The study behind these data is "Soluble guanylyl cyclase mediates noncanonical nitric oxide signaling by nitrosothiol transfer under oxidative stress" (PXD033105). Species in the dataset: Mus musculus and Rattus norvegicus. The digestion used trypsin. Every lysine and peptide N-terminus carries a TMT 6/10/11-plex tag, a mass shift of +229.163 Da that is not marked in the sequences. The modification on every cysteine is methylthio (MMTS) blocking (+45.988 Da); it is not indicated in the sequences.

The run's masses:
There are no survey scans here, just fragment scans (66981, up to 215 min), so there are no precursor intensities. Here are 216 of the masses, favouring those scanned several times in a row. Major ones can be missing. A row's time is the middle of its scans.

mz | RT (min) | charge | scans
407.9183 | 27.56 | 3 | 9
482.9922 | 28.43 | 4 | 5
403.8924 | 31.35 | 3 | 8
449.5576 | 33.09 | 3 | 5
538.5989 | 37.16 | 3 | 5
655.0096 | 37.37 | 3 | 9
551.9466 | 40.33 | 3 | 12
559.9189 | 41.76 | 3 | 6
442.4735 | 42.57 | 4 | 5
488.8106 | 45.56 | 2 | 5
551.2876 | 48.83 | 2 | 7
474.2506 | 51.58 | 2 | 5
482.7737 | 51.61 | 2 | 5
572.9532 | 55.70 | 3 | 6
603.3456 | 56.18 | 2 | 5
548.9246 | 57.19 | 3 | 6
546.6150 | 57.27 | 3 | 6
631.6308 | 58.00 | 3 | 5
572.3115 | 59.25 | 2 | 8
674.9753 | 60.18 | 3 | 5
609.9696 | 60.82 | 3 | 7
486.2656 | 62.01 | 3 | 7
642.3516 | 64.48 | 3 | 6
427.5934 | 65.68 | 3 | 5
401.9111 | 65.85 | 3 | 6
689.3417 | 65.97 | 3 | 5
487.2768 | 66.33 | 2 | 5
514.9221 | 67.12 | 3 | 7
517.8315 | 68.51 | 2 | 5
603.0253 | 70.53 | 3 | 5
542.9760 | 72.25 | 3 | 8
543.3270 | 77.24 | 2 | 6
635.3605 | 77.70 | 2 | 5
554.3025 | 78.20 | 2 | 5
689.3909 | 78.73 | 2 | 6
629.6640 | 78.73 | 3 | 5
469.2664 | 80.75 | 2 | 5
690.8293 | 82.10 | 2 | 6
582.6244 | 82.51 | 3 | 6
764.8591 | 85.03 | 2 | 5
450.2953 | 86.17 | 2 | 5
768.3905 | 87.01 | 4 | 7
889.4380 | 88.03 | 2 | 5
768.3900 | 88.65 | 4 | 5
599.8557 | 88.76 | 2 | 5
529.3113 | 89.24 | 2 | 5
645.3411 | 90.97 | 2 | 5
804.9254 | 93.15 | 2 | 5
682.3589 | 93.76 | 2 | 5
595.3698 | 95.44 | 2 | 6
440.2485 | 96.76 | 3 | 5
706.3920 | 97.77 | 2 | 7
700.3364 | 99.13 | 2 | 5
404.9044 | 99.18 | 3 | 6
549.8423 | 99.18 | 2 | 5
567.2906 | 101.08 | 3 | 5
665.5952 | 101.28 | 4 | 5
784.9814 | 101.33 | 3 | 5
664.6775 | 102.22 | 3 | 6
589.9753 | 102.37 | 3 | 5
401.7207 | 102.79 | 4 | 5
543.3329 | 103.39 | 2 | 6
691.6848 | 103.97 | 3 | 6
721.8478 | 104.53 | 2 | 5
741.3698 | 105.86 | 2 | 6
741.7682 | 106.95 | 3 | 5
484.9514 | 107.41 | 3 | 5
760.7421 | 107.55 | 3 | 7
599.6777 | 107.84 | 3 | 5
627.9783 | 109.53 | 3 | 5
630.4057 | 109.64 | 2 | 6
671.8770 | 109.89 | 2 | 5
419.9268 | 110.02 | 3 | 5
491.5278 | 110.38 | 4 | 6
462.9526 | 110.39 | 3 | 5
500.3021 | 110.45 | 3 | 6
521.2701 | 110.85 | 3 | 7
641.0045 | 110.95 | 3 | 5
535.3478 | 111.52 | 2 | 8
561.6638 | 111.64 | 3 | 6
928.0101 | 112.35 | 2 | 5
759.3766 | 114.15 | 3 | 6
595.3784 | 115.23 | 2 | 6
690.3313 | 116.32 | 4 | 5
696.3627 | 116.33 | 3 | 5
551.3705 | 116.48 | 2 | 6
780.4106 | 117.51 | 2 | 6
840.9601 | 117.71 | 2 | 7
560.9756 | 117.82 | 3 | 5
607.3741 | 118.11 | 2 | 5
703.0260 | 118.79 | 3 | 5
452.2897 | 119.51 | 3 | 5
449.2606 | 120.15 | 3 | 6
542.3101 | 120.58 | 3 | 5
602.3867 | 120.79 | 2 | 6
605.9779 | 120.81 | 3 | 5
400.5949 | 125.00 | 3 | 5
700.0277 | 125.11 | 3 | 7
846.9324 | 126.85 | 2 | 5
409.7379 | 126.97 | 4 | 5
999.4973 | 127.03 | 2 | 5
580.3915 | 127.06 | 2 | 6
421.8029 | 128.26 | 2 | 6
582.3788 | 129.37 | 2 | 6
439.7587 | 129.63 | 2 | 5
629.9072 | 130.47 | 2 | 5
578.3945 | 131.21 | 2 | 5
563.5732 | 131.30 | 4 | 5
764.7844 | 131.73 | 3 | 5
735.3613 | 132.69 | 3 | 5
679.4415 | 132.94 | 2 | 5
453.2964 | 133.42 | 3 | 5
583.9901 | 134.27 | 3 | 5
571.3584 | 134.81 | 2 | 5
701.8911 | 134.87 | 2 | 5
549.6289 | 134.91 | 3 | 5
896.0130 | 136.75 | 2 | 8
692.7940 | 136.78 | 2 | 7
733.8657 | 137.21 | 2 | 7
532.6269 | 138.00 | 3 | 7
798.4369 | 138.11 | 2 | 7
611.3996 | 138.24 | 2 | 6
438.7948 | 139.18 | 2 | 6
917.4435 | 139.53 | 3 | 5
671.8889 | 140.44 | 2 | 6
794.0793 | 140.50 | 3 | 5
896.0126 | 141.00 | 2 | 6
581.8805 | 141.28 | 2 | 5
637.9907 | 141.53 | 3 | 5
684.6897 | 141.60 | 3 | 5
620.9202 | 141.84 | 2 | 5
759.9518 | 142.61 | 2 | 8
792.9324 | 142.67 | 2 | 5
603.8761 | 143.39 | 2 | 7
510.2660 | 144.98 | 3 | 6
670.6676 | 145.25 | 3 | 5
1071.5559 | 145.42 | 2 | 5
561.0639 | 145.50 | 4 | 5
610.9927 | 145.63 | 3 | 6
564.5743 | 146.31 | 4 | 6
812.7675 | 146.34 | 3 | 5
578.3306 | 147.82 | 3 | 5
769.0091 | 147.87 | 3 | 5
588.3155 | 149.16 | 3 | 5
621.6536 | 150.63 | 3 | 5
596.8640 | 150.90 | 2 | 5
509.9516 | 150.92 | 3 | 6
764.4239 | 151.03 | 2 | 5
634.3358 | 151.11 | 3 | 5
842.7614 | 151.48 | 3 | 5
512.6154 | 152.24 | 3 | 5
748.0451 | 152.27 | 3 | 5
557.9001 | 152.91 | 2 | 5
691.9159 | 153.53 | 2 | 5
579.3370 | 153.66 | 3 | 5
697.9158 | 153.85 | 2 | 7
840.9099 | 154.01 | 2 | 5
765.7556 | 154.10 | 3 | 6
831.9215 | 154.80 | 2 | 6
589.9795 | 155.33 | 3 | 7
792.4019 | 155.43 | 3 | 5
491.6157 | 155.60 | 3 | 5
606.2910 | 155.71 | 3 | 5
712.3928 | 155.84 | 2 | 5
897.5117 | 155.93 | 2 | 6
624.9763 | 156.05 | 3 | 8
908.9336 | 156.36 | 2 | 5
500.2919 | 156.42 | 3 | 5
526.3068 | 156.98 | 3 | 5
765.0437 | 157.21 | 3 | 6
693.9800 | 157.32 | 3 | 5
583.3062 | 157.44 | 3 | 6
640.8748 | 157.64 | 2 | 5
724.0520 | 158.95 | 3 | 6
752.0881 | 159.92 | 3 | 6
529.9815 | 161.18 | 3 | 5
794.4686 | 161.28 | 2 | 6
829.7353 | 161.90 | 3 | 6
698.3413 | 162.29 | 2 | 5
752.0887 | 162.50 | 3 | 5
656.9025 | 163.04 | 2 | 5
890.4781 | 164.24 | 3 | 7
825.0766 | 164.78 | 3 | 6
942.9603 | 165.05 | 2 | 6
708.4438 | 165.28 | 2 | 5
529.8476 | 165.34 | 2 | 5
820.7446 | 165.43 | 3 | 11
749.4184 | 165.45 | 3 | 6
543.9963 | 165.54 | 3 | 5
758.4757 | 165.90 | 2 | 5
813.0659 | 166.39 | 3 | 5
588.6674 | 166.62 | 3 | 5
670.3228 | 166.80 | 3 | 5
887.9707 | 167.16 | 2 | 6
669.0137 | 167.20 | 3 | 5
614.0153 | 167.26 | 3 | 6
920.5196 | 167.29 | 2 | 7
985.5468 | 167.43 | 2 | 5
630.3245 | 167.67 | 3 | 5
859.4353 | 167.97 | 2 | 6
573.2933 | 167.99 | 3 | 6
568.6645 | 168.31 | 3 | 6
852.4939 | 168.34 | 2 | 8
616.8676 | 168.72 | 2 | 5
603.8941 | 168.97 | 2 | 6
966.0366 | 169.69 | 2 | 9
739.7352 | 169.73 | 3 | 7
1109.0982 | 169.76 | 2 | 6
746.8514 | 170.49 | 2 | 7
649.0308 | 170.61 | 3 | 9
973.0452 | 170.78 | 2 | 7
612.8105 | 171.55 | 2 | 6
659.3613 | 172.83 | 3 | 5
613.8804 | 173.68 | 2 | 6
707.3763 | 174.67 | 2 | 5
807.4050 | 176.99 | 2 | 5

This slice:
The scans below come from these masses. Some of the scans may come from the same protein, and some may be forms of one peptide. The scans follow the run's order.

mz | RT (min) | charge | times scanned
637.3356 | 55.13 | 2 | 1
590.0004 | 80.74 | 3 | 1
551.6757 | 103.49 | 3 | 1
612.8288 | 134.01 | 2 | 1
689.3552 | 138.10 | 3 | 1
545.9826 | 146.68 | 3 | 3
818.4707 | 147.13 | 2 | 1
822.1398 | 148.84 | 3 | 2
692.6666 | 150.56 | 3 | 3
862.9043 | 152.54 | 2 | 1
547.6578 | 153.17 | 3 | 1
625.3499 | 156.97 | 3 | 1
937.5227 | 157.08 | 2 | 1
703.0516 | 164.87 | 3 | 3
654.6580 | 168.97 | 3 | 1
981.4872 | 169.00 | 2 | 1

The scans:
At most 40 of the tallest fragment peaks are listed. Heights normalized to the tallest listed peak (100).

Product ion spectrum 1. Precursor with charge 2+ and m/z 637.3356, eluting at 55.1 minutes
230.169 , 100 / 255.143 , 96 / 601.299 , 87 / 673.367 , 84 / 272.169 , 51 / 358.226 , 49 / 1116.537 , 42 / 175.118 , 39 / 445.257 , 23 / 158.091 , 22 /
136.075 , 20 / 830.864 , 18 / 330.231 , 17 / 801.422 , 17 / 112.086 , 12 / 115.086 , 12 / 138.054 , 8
Candidate: QSLDGASNPR, 0.99
Protein: A-kinase anchor protein 1, mitochondrial (Akap1, O88884, Rattus norvegicus)
Ion assignments:
- 112.086: immonium R-NH3
- 158.091: y1-NH3+
- 175.118: y1+
- 230.169: whole tag
- 255.143: y2-NH3+
- 272.169: y2+
- 330.231: a1+
- 358.226: b1+
- 445.257: b2+
- 601.299: y6+
- 673.367: b4+
- 801.422: b6+

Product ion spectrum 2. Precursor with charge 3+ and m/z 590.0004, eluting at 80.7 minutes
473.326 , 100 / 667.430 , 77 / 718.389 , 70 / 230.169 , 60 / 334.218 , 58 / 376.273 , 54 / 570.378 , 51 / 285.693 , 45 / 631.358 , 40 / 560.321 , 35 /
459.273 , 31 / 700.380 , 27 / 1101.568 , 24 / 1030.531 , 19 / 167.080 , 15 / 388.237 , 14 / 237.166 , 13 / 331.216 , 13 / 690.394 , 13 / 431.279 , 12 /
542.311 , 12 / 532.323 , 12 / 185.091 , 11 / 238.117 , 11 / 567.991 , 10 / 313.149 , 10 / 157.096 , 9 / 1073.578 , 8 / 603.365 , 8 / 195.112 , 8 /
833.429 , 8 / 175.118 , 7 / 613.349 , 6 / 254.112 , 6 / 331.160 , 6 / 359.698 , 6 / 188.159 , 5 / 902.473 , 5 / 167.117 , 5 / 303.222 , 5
Candidate: TGATASPSAGAPPPK, 0.99
Protein: A-kinase anchor protein 1, mitochondrial (Akap1, O88884, Rattus norvegicus)
Ion assignments:
- 157.096: int SP-CO
- 167.080: int SP-H2O
- 167.117: int PP-CO
- 185.091: int SP
- 195.112: int PP
- 230.169: whole tag
- 237.166: y2++
- 285.693: y3++
- 303.222: a1+
- 313.149: int PSAG
- 331.160: int ATAS
- 331.216: b1+
- 334.218: y4++
- 376.273: y1+
- 388.237: b2+
- 431.279: a3+
- 459.273: b3+
- 473.326: y2+
- 532.323: a4+
- 542.311: b4-H2O+
- 560.321: b4+
- 570.378: y3+
- 603.365: a5+
- 613.349: b5-H2O+
- 631.358: b5+
- 667.430: y4+
- 690.394: a6+
- 700.380: b6-H2O+
- 718.389: b6+
- 902.473: b8+
- 1030.531: b10+
- 1073.578: a11+
- 1101.568: b11+

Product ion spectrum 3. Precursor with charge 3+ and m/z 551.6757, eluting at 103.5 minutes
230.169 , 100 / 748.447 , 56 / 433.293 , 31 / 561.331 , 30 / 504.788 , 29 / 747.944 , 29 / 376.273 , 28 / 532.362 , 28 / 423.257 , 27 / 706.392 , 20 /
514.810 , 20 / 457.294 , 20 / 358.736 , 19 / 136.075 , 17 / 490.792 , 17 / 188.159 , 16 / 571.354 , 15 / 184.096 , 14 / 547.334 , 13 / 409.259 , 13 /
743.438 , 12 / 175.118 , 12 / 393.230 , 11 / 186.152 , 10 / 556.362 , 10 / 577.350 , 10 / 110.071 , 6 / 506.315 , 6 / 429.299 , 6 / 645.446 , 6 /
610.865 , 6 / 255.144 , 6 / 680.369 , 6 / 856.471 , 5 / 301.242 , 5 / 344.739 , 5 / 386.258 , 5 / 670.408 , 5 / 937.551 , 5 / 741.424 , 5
Candidate: KEEYIVGK, 0.99
Protein: A-kinase anchor protein 1, mitochondrial (Akap1, O88884, Rattus norvegicus)
Ion assignments:
- 136.075: immonium Y
- 230.169: whole tag
- 358.736: b2++
- 376.273: y1+
- 423.257: b3++
- 433.293: y2+
- 504.788: b4++
- 532.362: y3+
- 561.331: b5++
- 610.865: b6++
- 645.446: y4+
- 937.551: y6+

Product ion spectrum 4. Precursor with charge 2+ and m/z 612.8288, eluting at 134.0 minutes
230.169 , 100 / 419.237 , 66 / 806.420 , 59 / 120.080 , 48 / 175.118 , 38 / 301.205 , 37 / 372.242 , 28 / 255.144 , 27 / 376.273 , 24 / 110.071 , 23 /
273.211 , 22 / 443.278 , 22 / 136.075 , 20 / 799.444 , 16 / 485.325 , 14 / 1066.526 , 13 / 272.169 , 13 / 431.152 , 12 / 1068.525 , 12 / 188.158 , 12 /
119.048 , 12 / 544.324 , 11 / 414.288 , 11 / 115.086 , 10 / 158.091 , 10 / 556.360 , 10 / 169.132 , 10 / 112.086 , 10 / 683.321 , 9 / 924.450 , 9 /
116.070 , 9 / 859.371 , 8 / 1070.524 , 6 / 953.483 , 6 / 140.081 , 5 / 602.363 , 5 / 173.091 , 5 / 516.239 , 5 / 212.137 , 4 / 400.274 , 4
Candidate: AAATFDFPR, 0.99
Protein: Deoxyribonuclease-1-like 1 (Dnase1l1, Q2QDE7, Rattus norvegicus)
Ion assignments:
- 112.086: immonium R-NH3
- 120.080: immonium F
- 158.091: y1-NH3+
- 173.091: int AT
- 175.118: y1+
- 230.169: whole tag
- 255.144: y2-NH3+
- 272.169: y2+
- 273.211: a1+
- 301.205: b1+
- 372.242: b2+
- 419.237: y3+
- 443.278: b3+
- 544.324: b4+
- 806.420: b6+
- 924.450: y8+
- 953.483: b7+

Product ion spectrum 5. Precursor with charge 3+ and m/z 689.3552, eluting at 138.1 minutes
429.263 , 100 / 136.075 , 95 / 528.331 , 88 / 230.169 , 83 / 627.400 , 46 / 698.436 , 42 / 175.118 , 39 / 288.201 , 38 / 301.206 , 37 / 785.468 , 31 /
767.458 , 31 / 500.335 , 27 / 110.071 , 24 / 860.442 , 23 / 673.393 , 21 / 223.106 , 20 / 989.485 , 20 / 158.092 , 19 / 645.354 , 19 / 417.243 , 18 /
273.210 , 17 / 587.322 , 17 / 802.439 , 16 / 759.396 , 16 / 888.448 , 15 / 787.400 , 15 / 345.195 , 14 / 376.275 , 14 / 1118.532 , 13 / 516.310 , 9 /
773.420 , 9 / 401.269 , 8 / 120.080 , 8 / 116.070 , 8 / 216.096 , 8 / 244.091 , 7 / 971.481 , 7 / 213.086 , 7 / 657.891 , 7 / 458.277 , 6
Candidate: AQVVASYEETNEVEIR, 0.99
Protein: A-kinase anchor protein 1, mitochondrial (Akap1, O88884, Rattus norvegicus)
Ion assignments:
- 136.075: immonium Y
- 158.092: y1-NH3+
- 175.118: y1+
- 216.096: int TN
- 230.169: whole tag
- 244.091: int NE
- 273.210: a1+
- 288.201: y2+
- 301.206: b1+
- 401.269: a2+
- 417.243: y3+
- 429.263: b2+
- 500.335: a3+
- 516.310: y4+
- 528.331: b3+
- 627.400: b4+
- 645.354: y5+
- 698.436: b5+
- 759.396: y6+
- 767.458: b6-H2O+
- 785.468: b6+
- 860.442: y7+
- 971.481: y8-H2O+
- 989.485: y8+
- 1118.532: y9+

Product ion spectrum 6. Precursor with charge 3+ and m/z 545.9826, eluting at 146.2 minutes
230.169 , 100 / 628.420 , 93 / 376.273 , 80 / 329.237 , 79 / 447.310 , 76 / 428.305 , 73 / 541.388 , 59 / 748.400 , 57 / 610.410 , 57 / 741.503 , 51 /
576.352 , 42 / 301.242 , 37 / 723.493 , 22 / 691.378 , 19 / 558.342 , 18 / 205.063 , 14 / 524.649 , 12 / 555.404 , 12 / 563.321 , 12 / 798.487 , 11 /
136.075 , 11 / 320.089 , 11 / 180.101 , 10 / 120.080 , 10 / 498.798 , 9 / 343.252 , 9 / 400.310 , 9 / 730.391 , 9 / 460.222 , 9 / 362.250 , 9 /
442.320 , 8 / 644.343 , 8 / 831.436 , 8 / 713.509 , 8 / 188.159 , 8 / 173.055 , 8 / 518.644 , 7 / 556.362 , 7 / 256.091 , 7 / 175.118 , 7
Candidate: VVLSLM[Oxidation]GDEAK, 0.99
Protein: A-kinase anchor protein 1, mitochondrial (Akap1, O88884, Rattus norvegicus)
Ion assignments:
- 173.055: int GD
- 205.063: int M[Oxidation]G
- 230.169: whole tag
- 301.242: a1+
- 320.089: int M[Oxidation]GD
- 329.237: b1+
- 376.273: y1+
- 400.310: a2+
- 428.305: b2+
- 447.310: y2+
- 524.649: precursor-CH4SO+++
- 541.388: b3+
- 558.342: y3-H2O+
- 576.352: y3+
- 610.410: b4-H2O+
- 628.420: b4+
- 691.378: y4+
- 713.509: a5+
- 723.493: b5-H2O+
- 730.391: y5-H2O+
- 741.503: b5+
- 748.400: y5+
- 831.436: y6-CH4SO+

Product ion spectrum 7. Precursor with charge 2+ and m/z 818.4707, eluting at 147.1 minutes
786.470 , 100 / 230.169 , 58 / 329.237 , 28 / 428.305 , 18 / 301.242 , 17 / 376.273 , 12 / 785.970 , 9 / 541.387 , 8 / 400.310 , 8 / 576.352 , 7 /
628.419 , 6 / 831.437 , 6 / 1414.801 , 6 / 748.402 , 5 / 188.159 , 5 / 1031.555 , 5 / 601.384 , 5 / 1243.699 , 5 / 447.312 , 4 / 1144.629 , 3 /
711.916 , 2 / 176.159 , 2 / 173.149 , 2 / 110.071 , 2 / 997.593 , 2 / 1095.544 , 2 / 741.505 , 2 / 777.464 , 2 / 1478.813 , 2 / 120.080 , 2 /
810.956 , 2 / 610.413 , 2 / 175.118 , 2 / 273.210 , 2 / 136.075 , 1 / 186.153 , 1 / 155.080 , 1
Same neutral mass as scan 6, at another charge. The peaks in common include that scan's b2+, b3+, b4+, b5+, y1+, y2+, y3+ and y5+.
Candidate: VVLSLM[Oxidation]GDEAK, 0.99
Protein: A-kinase anchor protein 1, mitochondrial (Akap1, O88884, Rattus norvegicus)
Ion assignments:
- 230.169: whole tag
- 301.242: a1+
- 329.237: b1+
- 376.273: y1+
- 400.310: a2+
- 428.305: b2+
- 447.312: y2+
- 541.387: b3+
- 576.352: y3+
- 610.413: b4-H2O+
- 628.419: b4+
- 741.505: b5+
- 748.402: y5+
- 786.470: precursor-CH4SO++
- 831.437: y6-CH4SO+
- 1031.555: y8-CH4SO+
- 1095.544: y8+
- 1144.629: y9-CH4SO+
- 1243.699: y10-CH4SO+

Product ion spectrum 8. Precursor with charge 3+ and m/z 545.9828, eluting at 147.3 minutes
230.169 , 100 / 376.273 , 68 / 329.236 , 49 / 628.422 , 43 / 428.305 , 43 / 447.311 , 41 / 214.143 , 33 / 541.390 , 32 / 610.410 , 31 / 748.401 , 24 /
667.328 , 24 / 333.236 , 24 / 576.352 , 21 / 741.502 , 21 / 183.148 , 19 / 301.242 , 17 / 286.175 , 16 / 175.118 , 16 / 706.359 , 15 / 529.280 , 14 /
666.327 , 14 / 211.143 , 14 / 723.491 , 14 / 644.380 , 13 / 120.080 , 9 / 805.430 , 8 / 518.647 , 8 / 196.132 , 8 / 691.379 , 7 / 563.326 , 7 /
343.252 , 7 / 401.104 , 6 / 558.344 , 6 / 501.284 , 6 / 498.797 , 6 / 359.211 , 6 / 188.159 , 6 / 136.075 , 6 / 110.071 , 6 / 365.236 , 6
The same neutral mass as scan 7, in a different charge state and at about the same time. The peaks in common include scan 7's b2+, b3+, b4+, b5+, y1+, y2+, y3+ and y5+.
Candidate: VVLSLM[Oxidation]GDEAK, 0.99
Protein: A-kinase anchor protein 1, mitochondrial (Akap1, O88884, Rattus norvegicus)
Ion assignments:
- 230.169: whole tag
- 301.242: a1+
- 329.236: b1+
- 376.273: y1+
- 428.305: b2+
- 447.311: y2+
- 541.390: b3+
- 558.344: y3-H2O+
- 576.352: y3+
- 610.410: b4-H2O+
- 628.422: b4+
- 691.379: y4+
- 723.491: b5-H2O+
- 741.502: b5+
- 748.401: y5+

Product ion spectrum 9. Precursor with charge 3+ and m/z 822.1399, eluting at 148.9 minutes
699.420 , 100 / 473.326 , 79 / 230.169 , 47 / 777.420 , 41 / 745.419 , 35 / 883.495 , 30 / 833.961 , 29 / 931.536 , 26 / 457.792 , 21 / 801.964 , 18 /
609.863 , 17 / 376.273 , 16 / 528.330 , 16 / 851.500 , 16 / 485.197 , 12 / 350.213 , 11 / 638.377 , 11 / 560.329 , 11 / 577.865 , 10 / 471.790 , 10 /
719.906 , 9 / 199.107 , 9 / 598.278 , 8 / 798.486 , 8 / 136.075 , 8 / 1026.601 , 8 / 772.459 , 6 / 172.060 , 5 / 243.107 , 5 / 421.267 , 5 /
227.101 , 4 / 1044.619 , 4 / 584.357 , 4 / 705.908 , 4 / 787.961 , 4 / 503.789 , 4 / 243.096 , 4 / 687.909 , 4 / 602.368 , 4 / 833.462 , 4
Candidate: KGM[Oxidation]NTLVGYDLVPEPK, 0.99
Protein: Cytochrome c oxidase subunit 5A, mitochondrial (Cox5a, P11240, Rattus norvegicus)
Ion assignments:
- 136.075: immonium Y
- 199.107: int PE-CO
- 227.101: int PE
- 230.169: whole tag
- 350.213: y4++
- 376.273: y1+
- 473.326: y2+
- 503.789: b5++
- 560.329: b6++
- 584.357: y3-H2O+
- 602.368: y3+
- 609.863: b7++
- 638.377: b8++
- 699.420: y4+
- 719.906: b9++
- 777.420: b10++
- 798.486: y5+
- 833.961: b11++
- 883.495: b12++
- 1026.601: y7+

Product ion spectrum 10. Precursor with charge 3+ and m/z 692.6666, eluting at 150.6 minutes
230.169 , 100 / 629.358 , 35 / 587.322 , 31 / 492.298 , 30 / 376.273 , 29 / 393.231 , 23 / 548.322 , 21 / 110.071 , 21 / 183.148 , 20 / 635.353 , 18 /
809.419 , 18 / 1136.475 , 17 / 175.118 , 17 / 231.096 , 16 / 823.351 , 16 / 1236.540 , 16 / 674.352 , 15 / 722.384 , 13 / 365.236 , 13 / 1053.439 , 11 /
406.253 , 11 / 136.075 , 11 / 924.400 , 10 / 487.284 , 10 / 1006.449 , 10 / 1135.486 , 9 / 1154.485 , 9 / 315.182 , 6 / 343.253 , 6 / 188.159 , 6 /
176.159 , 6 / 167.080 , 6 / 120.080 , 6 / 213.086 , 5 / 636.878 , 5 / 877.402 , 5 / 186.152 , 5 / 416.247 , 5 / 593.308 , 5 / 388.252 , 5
Candidate: LEDSCTETISSSGDK, 0.99
Protein: A-kinase anchor protein 1, mitochondrial (Akap1, O88884, Rattus norvegicus)
Ion assignments:
- 230.169: whole tag
- 343.253: b1+
- 376.273: y1+
- 548.322: y3+
- 587.322: b3+
- 635.353: y4+
- 674.352: b4+
- 722.384: y5+
- 809.419: y6+
- 823.351: b5+
- 924.400: b6+
- 1053.439: b7+
- 1136.475: b8-H2O+
- 1154.485: b8+

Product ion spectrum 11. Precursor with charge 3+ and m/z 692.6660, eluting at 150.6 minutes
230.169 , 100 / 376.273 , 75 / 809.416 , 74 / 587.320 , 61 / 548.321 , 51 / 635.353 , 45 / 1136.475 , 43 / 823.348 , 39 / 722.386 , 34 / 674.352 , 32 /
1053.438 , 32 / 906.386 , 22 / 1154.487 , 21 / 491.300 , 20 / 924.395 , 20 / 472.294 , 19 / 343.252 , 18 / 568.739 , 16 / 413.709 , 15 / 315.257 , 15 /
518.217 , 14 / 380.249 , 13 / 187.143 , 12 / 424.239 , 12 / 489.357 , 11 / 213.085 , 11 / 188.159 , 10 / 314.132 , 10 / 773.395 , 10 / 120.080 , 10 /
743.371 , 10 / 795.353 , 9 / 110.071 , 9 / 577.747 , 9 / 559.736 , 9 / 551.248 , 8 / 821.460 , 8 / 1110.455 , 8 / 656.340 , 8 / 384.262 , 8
The same precursor as scan 10 and at about the same time. Recurring here: that scan's b6+, b7+, b8+, y1+, y3+, y4+, y5+ and y6+.
Candidate: LEDSCTETISSSGDK, 0.99
Protein: A-kinase anchor protein 1, mitochondrial (Akap1, O88884, Rattus norvegicus)
Ion assignments:
- 230.169: whole tag
- 315.257: a1+
- 343.252: b1+
- 376.273: y1+
- 472.294: b2+
- 491.300: y2+
- 548.321: y3+
- 587.320: b3+
- 635.353: y4+
- 656.340: b4-H2O+
- 674.352: b4+
- 722.386: y5+
- 795.353: a5+
- 809.416: y6+
- 823.348: b5+
- 906.386: b6-H2O+
- 924.395: b6+
- 1053.438: b7+
- 1136.475: b8-H2O+
- 1154.487: b8+

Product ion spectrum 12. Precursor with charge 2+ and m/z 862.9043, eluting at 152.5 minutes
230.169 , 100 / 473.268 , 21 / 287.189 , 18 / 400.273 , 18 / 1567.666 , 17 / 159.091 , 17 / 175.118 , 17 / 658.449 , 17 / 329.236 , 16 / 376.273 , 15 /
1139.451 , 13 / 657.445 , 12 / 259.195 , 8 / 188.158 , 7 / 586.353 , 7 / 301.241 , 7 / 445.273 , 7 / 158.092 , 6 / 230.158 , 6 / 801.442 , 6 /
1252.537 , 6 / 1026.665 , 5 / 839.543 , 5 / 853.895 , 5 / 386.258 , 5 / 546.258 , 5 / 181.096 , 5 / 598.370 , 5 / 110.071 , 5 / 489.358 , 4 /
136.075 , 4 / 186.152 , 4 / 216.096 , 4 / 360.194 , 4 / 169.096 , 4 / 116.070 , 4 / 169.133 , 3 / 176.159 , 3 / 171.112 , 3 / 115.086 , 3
Candidate: GWLSQCAASGENAR, 0.99
Protein: A-kinase anchor protein 1, mitochondrial (Akap1, O88884, Rattus norvegicus)
Ion assignments:
- 158.092: y1-NH3+
- 159.091: immonium W
- 175.118: y1+
- 216.096: int ASG
- 230.169: whole tag
- 259.195: a1+
- 287.189: b1+
- 360.194: y3+
- 445.273: a2+
- 473.268: b2+
- 546.258: y5+
- 586.353: b3+
- 801.442: b5+
- 853.895: precursor-H2O++
- 1139.451: y11+
- 1252.537: y12+

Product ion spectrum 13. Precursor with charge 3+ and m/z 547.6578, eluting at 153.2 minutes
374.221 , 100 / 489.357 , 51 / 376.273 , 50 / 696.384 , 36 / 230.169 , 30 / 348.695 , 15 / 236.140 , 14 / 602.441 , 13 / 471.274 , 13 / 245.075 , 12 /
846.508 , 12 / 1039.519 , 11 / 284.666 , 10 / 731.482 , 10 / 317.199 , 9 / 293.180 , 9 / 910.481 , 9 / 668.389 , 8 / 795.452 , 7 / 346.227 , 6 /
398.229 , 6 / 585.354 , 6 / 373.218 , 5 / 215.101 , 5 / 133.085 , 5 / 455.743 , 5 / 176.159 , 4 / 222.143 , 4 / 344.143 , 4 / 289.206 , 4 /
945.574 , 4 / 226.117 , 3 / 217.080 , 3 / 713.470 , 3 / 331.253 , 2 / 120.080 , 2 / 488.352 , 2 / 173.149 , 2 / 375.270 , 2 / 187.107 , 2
Candidate: SGPPQVDELLK, 0.99
Protein: A-kinase anchor protein 1, mitochondrial (Akap1, O88884, Rattus norvegicus)
Ion assignments:
- 187.107: int VD-CO
- 215.101: int VD
- 217.080: int DE-CO
- 226.117: int PQ
- 230.169: whole tag
- 245.075: int DE
- 289.206: a1+
- 317.199: b1+
- 344.143: int VDE
- 346.227: a2+
- 374.221: b2+
- 376.273: y1+
- 471.274: b3+
- 489.357: y2+
- 602.441: y3+
- 668.389: a5+
- 696.384: b5+
- 713.470: y4-H2O+
- 731.482: y4+
- 795.452: b6+
- 846.508: y5+
- 910.481: b7+
- 945.574: y6+
- 1039.519: b8+

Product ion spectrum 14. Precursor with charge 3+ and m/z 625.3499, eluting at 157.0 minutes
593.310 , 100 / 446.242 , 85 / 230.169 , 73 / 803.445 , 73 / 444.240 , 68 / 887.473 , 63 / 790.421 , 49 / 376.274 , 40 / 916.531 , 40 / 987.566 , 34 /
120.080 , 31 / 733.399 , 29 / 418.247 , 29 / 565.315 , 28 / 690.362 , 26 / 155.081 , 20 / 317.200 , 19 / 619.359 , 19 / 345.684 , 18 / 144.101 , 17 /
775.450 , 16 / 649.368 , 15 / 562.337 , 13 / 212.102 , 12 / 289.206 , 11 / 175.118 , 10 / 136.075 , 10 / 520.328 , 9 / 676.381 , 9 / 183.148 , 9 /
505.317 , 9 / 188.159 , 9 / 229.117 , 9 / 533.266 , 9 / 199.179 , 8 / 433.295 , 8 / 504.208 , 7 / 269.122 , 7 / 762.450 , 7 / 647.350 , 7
Candidate: SEFPILAPGGGGGEK, 0.99
Protein: A-kinase anchor protein 1, mitochondrial (Akap1, O88884, Rattus norvegicus)
Ion assignments:
- 120.080: immonium F
- 155.081: int PG
- 212.102: int PGG
- 230.169: whole tag
- 269.122: int PGGG
- 289.206: a1+
- 317.200: b1+
- 376.274: y1+
- 418.247: a2+
- 444.240: y8++
- 446.242: b2+
- 505.317: y2+
- 562.337: y3+
- 565.315: a3+
- 593.310: b3+
- 619.359: y4+
- 676.381: y5+
- 690.362: b4+
- 733.399: y6+
- 775.450: a5+
- 790.421: y7+
- 803.445: b5+
- 887.473: y8+
- 916.531: b6+
- 987.566: b7+

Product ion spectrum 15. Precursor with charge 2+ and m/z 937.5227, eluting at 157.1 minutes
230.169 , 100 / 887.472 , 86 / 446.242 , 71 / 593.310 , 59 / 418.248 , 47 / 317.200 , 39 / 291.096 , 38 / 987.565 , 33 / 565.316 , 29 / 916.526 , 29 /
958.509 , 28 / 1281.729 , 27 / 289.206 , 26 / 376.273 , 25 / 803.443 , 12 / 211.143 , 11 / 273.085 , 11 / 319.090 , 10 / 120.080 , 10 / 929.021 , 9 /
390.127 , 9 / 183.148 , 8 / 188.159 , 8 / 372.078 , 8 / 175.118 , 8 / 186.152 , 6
Same neutral mass as scan 14, in a different charge state and at about the same time. Recurring here: scan 14's b1+, b2+, b3+, b5+, b6+, b7+, y1+ and y8+.
Candidate: SEFPILAPGGGGGEK, 0.99
Protein: A-kinase anchor protein 1, mitochondrial (Akap1, O88884, Rattus norvegicus)
Ion assignments:
- 120.080: immonium F
- 183.148: int PI-CO
- 211.143: int PI
- 230.169: whole tag
- 289.206: a1+
- 317.200: b1+
- 376.273: y1+
- 418.248: a2+
- 446.242: b2+
- 565.316: a3+
- 593.310: b3+
- 803.443: b5+
- 887.472: y8+
- 916.526: b6+
- 958.509: y9+
- 987.565: b7+
- 1281.729: y12+

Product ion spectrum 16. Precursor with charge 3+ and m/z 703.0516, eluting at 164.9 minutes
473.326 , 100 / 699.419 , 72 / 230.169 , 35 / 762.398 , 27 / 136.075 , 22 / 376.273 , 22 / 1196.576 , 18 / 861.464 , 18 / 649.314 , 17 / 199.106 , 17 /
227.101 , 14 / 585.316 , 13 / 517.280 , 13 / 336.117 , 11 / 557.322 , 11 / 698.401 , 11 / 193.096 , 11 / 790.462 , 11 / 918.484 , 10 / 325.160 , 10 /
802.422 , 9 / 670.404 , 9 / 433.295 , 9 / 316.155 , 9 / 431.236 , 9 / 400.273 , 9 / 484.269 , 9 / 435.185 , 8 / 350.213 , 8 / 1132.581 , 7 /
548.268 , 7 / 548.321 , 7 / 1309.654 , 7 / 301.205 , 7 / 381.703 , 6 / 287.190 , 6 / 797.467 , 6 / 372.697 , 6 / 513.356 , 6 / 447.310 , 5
Compared with scan 9, the neutral mass is about 357.26 Da lighter. Recurring here: that scan's y1+, y2+, y4+ and y4++.
Candidate: GM[Oxidation]NTLVGYDLVPEPK, 0.99
Protein: Cytochrome c oxidase subunit 5A, mitochondrial (Cox5a, P11240, Rattus norvegicus)
Ion assignments:
- 136.075: immonium Y
- 199.106: int PE-CO
- 227.101: int PE
- 230.169: whole tag
- 287.190: b1+
- 336.117: int GYD
- 350.213: y4++
- 376.273: y1+
- 435.185: int VGYD
- 473.326: y2+
- 484.269: b3-CH4SO+
- 548.268: b3+
- 585.316: b4-CH4SO+
- 649.314: b4+
- 698.401: b5-CH4SO+
- 699.419: y4+
- 762.398: b5+
- 797.467: b6-CH4SO+
- 861.464: b6+
- 918.484: b7+
- 1132.581: b9-CH4SO+
- 1196.576: b9+
- 1309.654: b10+

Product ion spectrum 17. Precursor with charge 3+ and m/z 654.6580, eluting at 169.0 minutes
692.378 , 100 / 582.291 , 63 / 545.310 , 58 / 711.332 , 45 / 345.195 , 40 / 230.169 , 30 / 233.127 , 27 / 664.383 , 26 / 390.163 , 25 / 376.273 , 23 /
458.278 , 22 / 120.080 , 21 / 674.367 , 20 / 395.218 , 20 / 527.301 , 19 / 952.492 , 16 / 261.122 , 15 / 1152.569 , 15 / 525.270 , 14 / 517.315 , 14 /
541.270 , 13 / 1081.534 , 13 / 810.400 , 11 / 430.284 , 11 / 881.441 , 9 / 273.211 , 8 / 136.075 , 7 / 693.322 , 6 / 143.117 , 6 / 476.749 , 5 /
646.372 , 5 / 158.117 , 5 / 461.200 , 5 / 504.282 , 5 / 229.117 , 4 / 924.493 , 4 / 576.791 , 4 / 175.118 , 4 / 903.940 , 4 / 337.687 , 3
Candidate: DLSFPYEAVEGCK, 0.99
Protein: A-kinase anchor protein 1, mitochondrial (Akap1, O88884, Rattus norvegicus)
Ion assignments:
- 120.080: immonium F
- 136.075: immonium Y
- 229.117: int VE
- 230.169: whole tag
- 233.127: int PY-CO
- 261.122: int PY
- 345.195: b1+
- 376.273: y1+
- 390.163: int PYE
- 430.284: a2+
- 458.278: b2+
- 461.200: int PYEA
- 517.315: a3+
- 525.270: y2+
- 527.301: b3-H2O+
- 545.310: b3+
- 582.291: y3+
- 664.383: a4+
- 674.367: b4-H2O+
- 692.378: b4+
- 693.322: y4-H2O+
- 711.332: y4+
- 810.400: y5+
- 881.441: y6+
- 924.493: a6+
- 952.492: b6+
- 1081.534: b7+
- 1152.569: b8+

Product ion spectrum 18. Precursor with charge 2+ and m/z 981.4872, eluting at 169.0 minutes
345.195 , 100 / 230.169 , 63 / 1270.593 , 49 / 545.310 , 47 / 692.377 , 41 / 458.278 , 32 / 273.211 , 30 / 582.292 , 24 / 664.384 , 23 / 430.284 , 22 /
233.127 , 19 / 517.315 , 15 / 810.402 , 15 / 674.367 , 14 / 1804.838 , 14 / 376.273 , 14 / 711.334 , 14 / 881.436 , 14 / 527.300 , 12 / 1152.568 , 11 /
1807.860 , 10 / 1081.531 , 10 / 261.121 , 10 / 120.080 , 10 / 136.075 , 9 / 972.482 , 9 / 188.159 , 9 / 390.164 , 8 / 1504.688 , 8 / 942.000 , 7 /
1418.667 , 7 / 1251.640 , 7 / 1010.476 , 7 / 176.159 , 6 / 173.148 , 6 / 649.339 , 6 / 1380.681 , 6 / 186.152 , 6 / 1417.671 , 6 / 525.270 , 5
The same neutral mass as scan 17, at another charge and at about the same time. Recurring here: scan 17's b7+, b8+, y1+, y2+, y3+, y4+, y5+ and y6+.
Candidate: DLSFPYEAVEGCK, 0.99
Protein: A-kinase anchor protein 1, mitochondrial (Akap1, O88884, Rattus norvegicus)
Ion assignments:
- 120.080: immonium F
- 136.075: immonium Y
- 230.169: whole tag
- 233.127: int PY-CO
- 261.121: int PY
- 345.195: b1+
- 376.273: y1+
- 390.164: int PYE
- 430.284: a2+
- 458.278: b2+
- 517.315: a3+
- 525.270: y2+
- 527.300: b3-H2O+
- 545.310: b3+
- 582.292: y3+
- 664.384: a4+
- 674.367: b4-H2O+
- 692.377: b4+
- 711.334: y4+
- 810.402: y5+
- 881.436: y6+
- 972.482: precursor-H2O++
- 1010.476: y7+
- 1081.531: b7+
- 1152.568: b8+
- 1251.640: b9+
- 1270.593: y9+
- 1380.681: b10+
- 1417.671: y10+
- 1418.667: y10+ iso1
- 1504.688: y11+

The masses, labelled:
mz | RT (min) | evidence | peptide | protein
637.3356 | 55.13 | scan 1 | QSLDGASNPR | Akap1
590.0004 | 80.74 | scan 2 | TGATASPSAGAPPPK | Akap1
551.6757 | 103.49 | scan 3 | KEEYIVGK | Akap1
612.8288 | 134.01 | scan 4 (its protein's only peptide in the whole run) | AAATFDFPR | Dnase1l1 (rests on one peptide)
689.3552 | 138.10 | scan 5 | AQVVASYEETNEVEIR | Akap1
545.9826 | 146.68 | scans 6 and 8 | VVLSLM[Oxidation]GDEAK | Akap1
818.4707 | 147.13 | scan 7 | VVLSLM[Oxidation]GDEAK | Akap1
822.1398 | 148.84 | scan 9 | KGM[Oxidation]NTLVGYDLVPEPK | Cox5a
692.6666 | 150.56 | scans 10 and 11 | LEDSCTETISSSGDK | Akap1
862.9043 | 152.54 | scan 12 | GWLSQCAASGENAR | Akap1
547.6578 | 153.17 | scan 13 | SGPPQVDELLK | Akap1
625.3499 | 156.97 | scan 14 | SEFPILAPGGGGGEK | Akap1
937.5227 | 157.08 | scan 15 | SEFPILAPGGGGGEK | Akap1
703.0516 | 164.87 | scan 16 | GM[Oxidation]NTLVGYDLVPEPK | Cox5a
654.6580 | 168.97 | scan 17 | DLSFPYEAVEGCK | Akap1
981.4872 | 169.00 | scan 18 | DLSFPYEAVEGCK | Akap1

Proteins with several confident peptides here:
- Scans 1, 2, 3, 5, 6, 7, 8, 10, 11, 12, 13, 14, 15, 17 and 18: 10 peptides of A-kinase anchor protein 1, mitochondrial (Akap1, O88884, Rattus norvegicus). These scans cover residues 127-137, 149-161, 173-186, 220-234, 237-255, 370-384, 424-433, 467-481 and 728-743 of its 854 residues.
- Scans 9 and 16: 2 peptides of Cytochrome c oxidase subunit 5A, mitochondrial (Cox5a, P11240, Rattus norvegicus). These scans cover residues 68-83 of its 146 residues.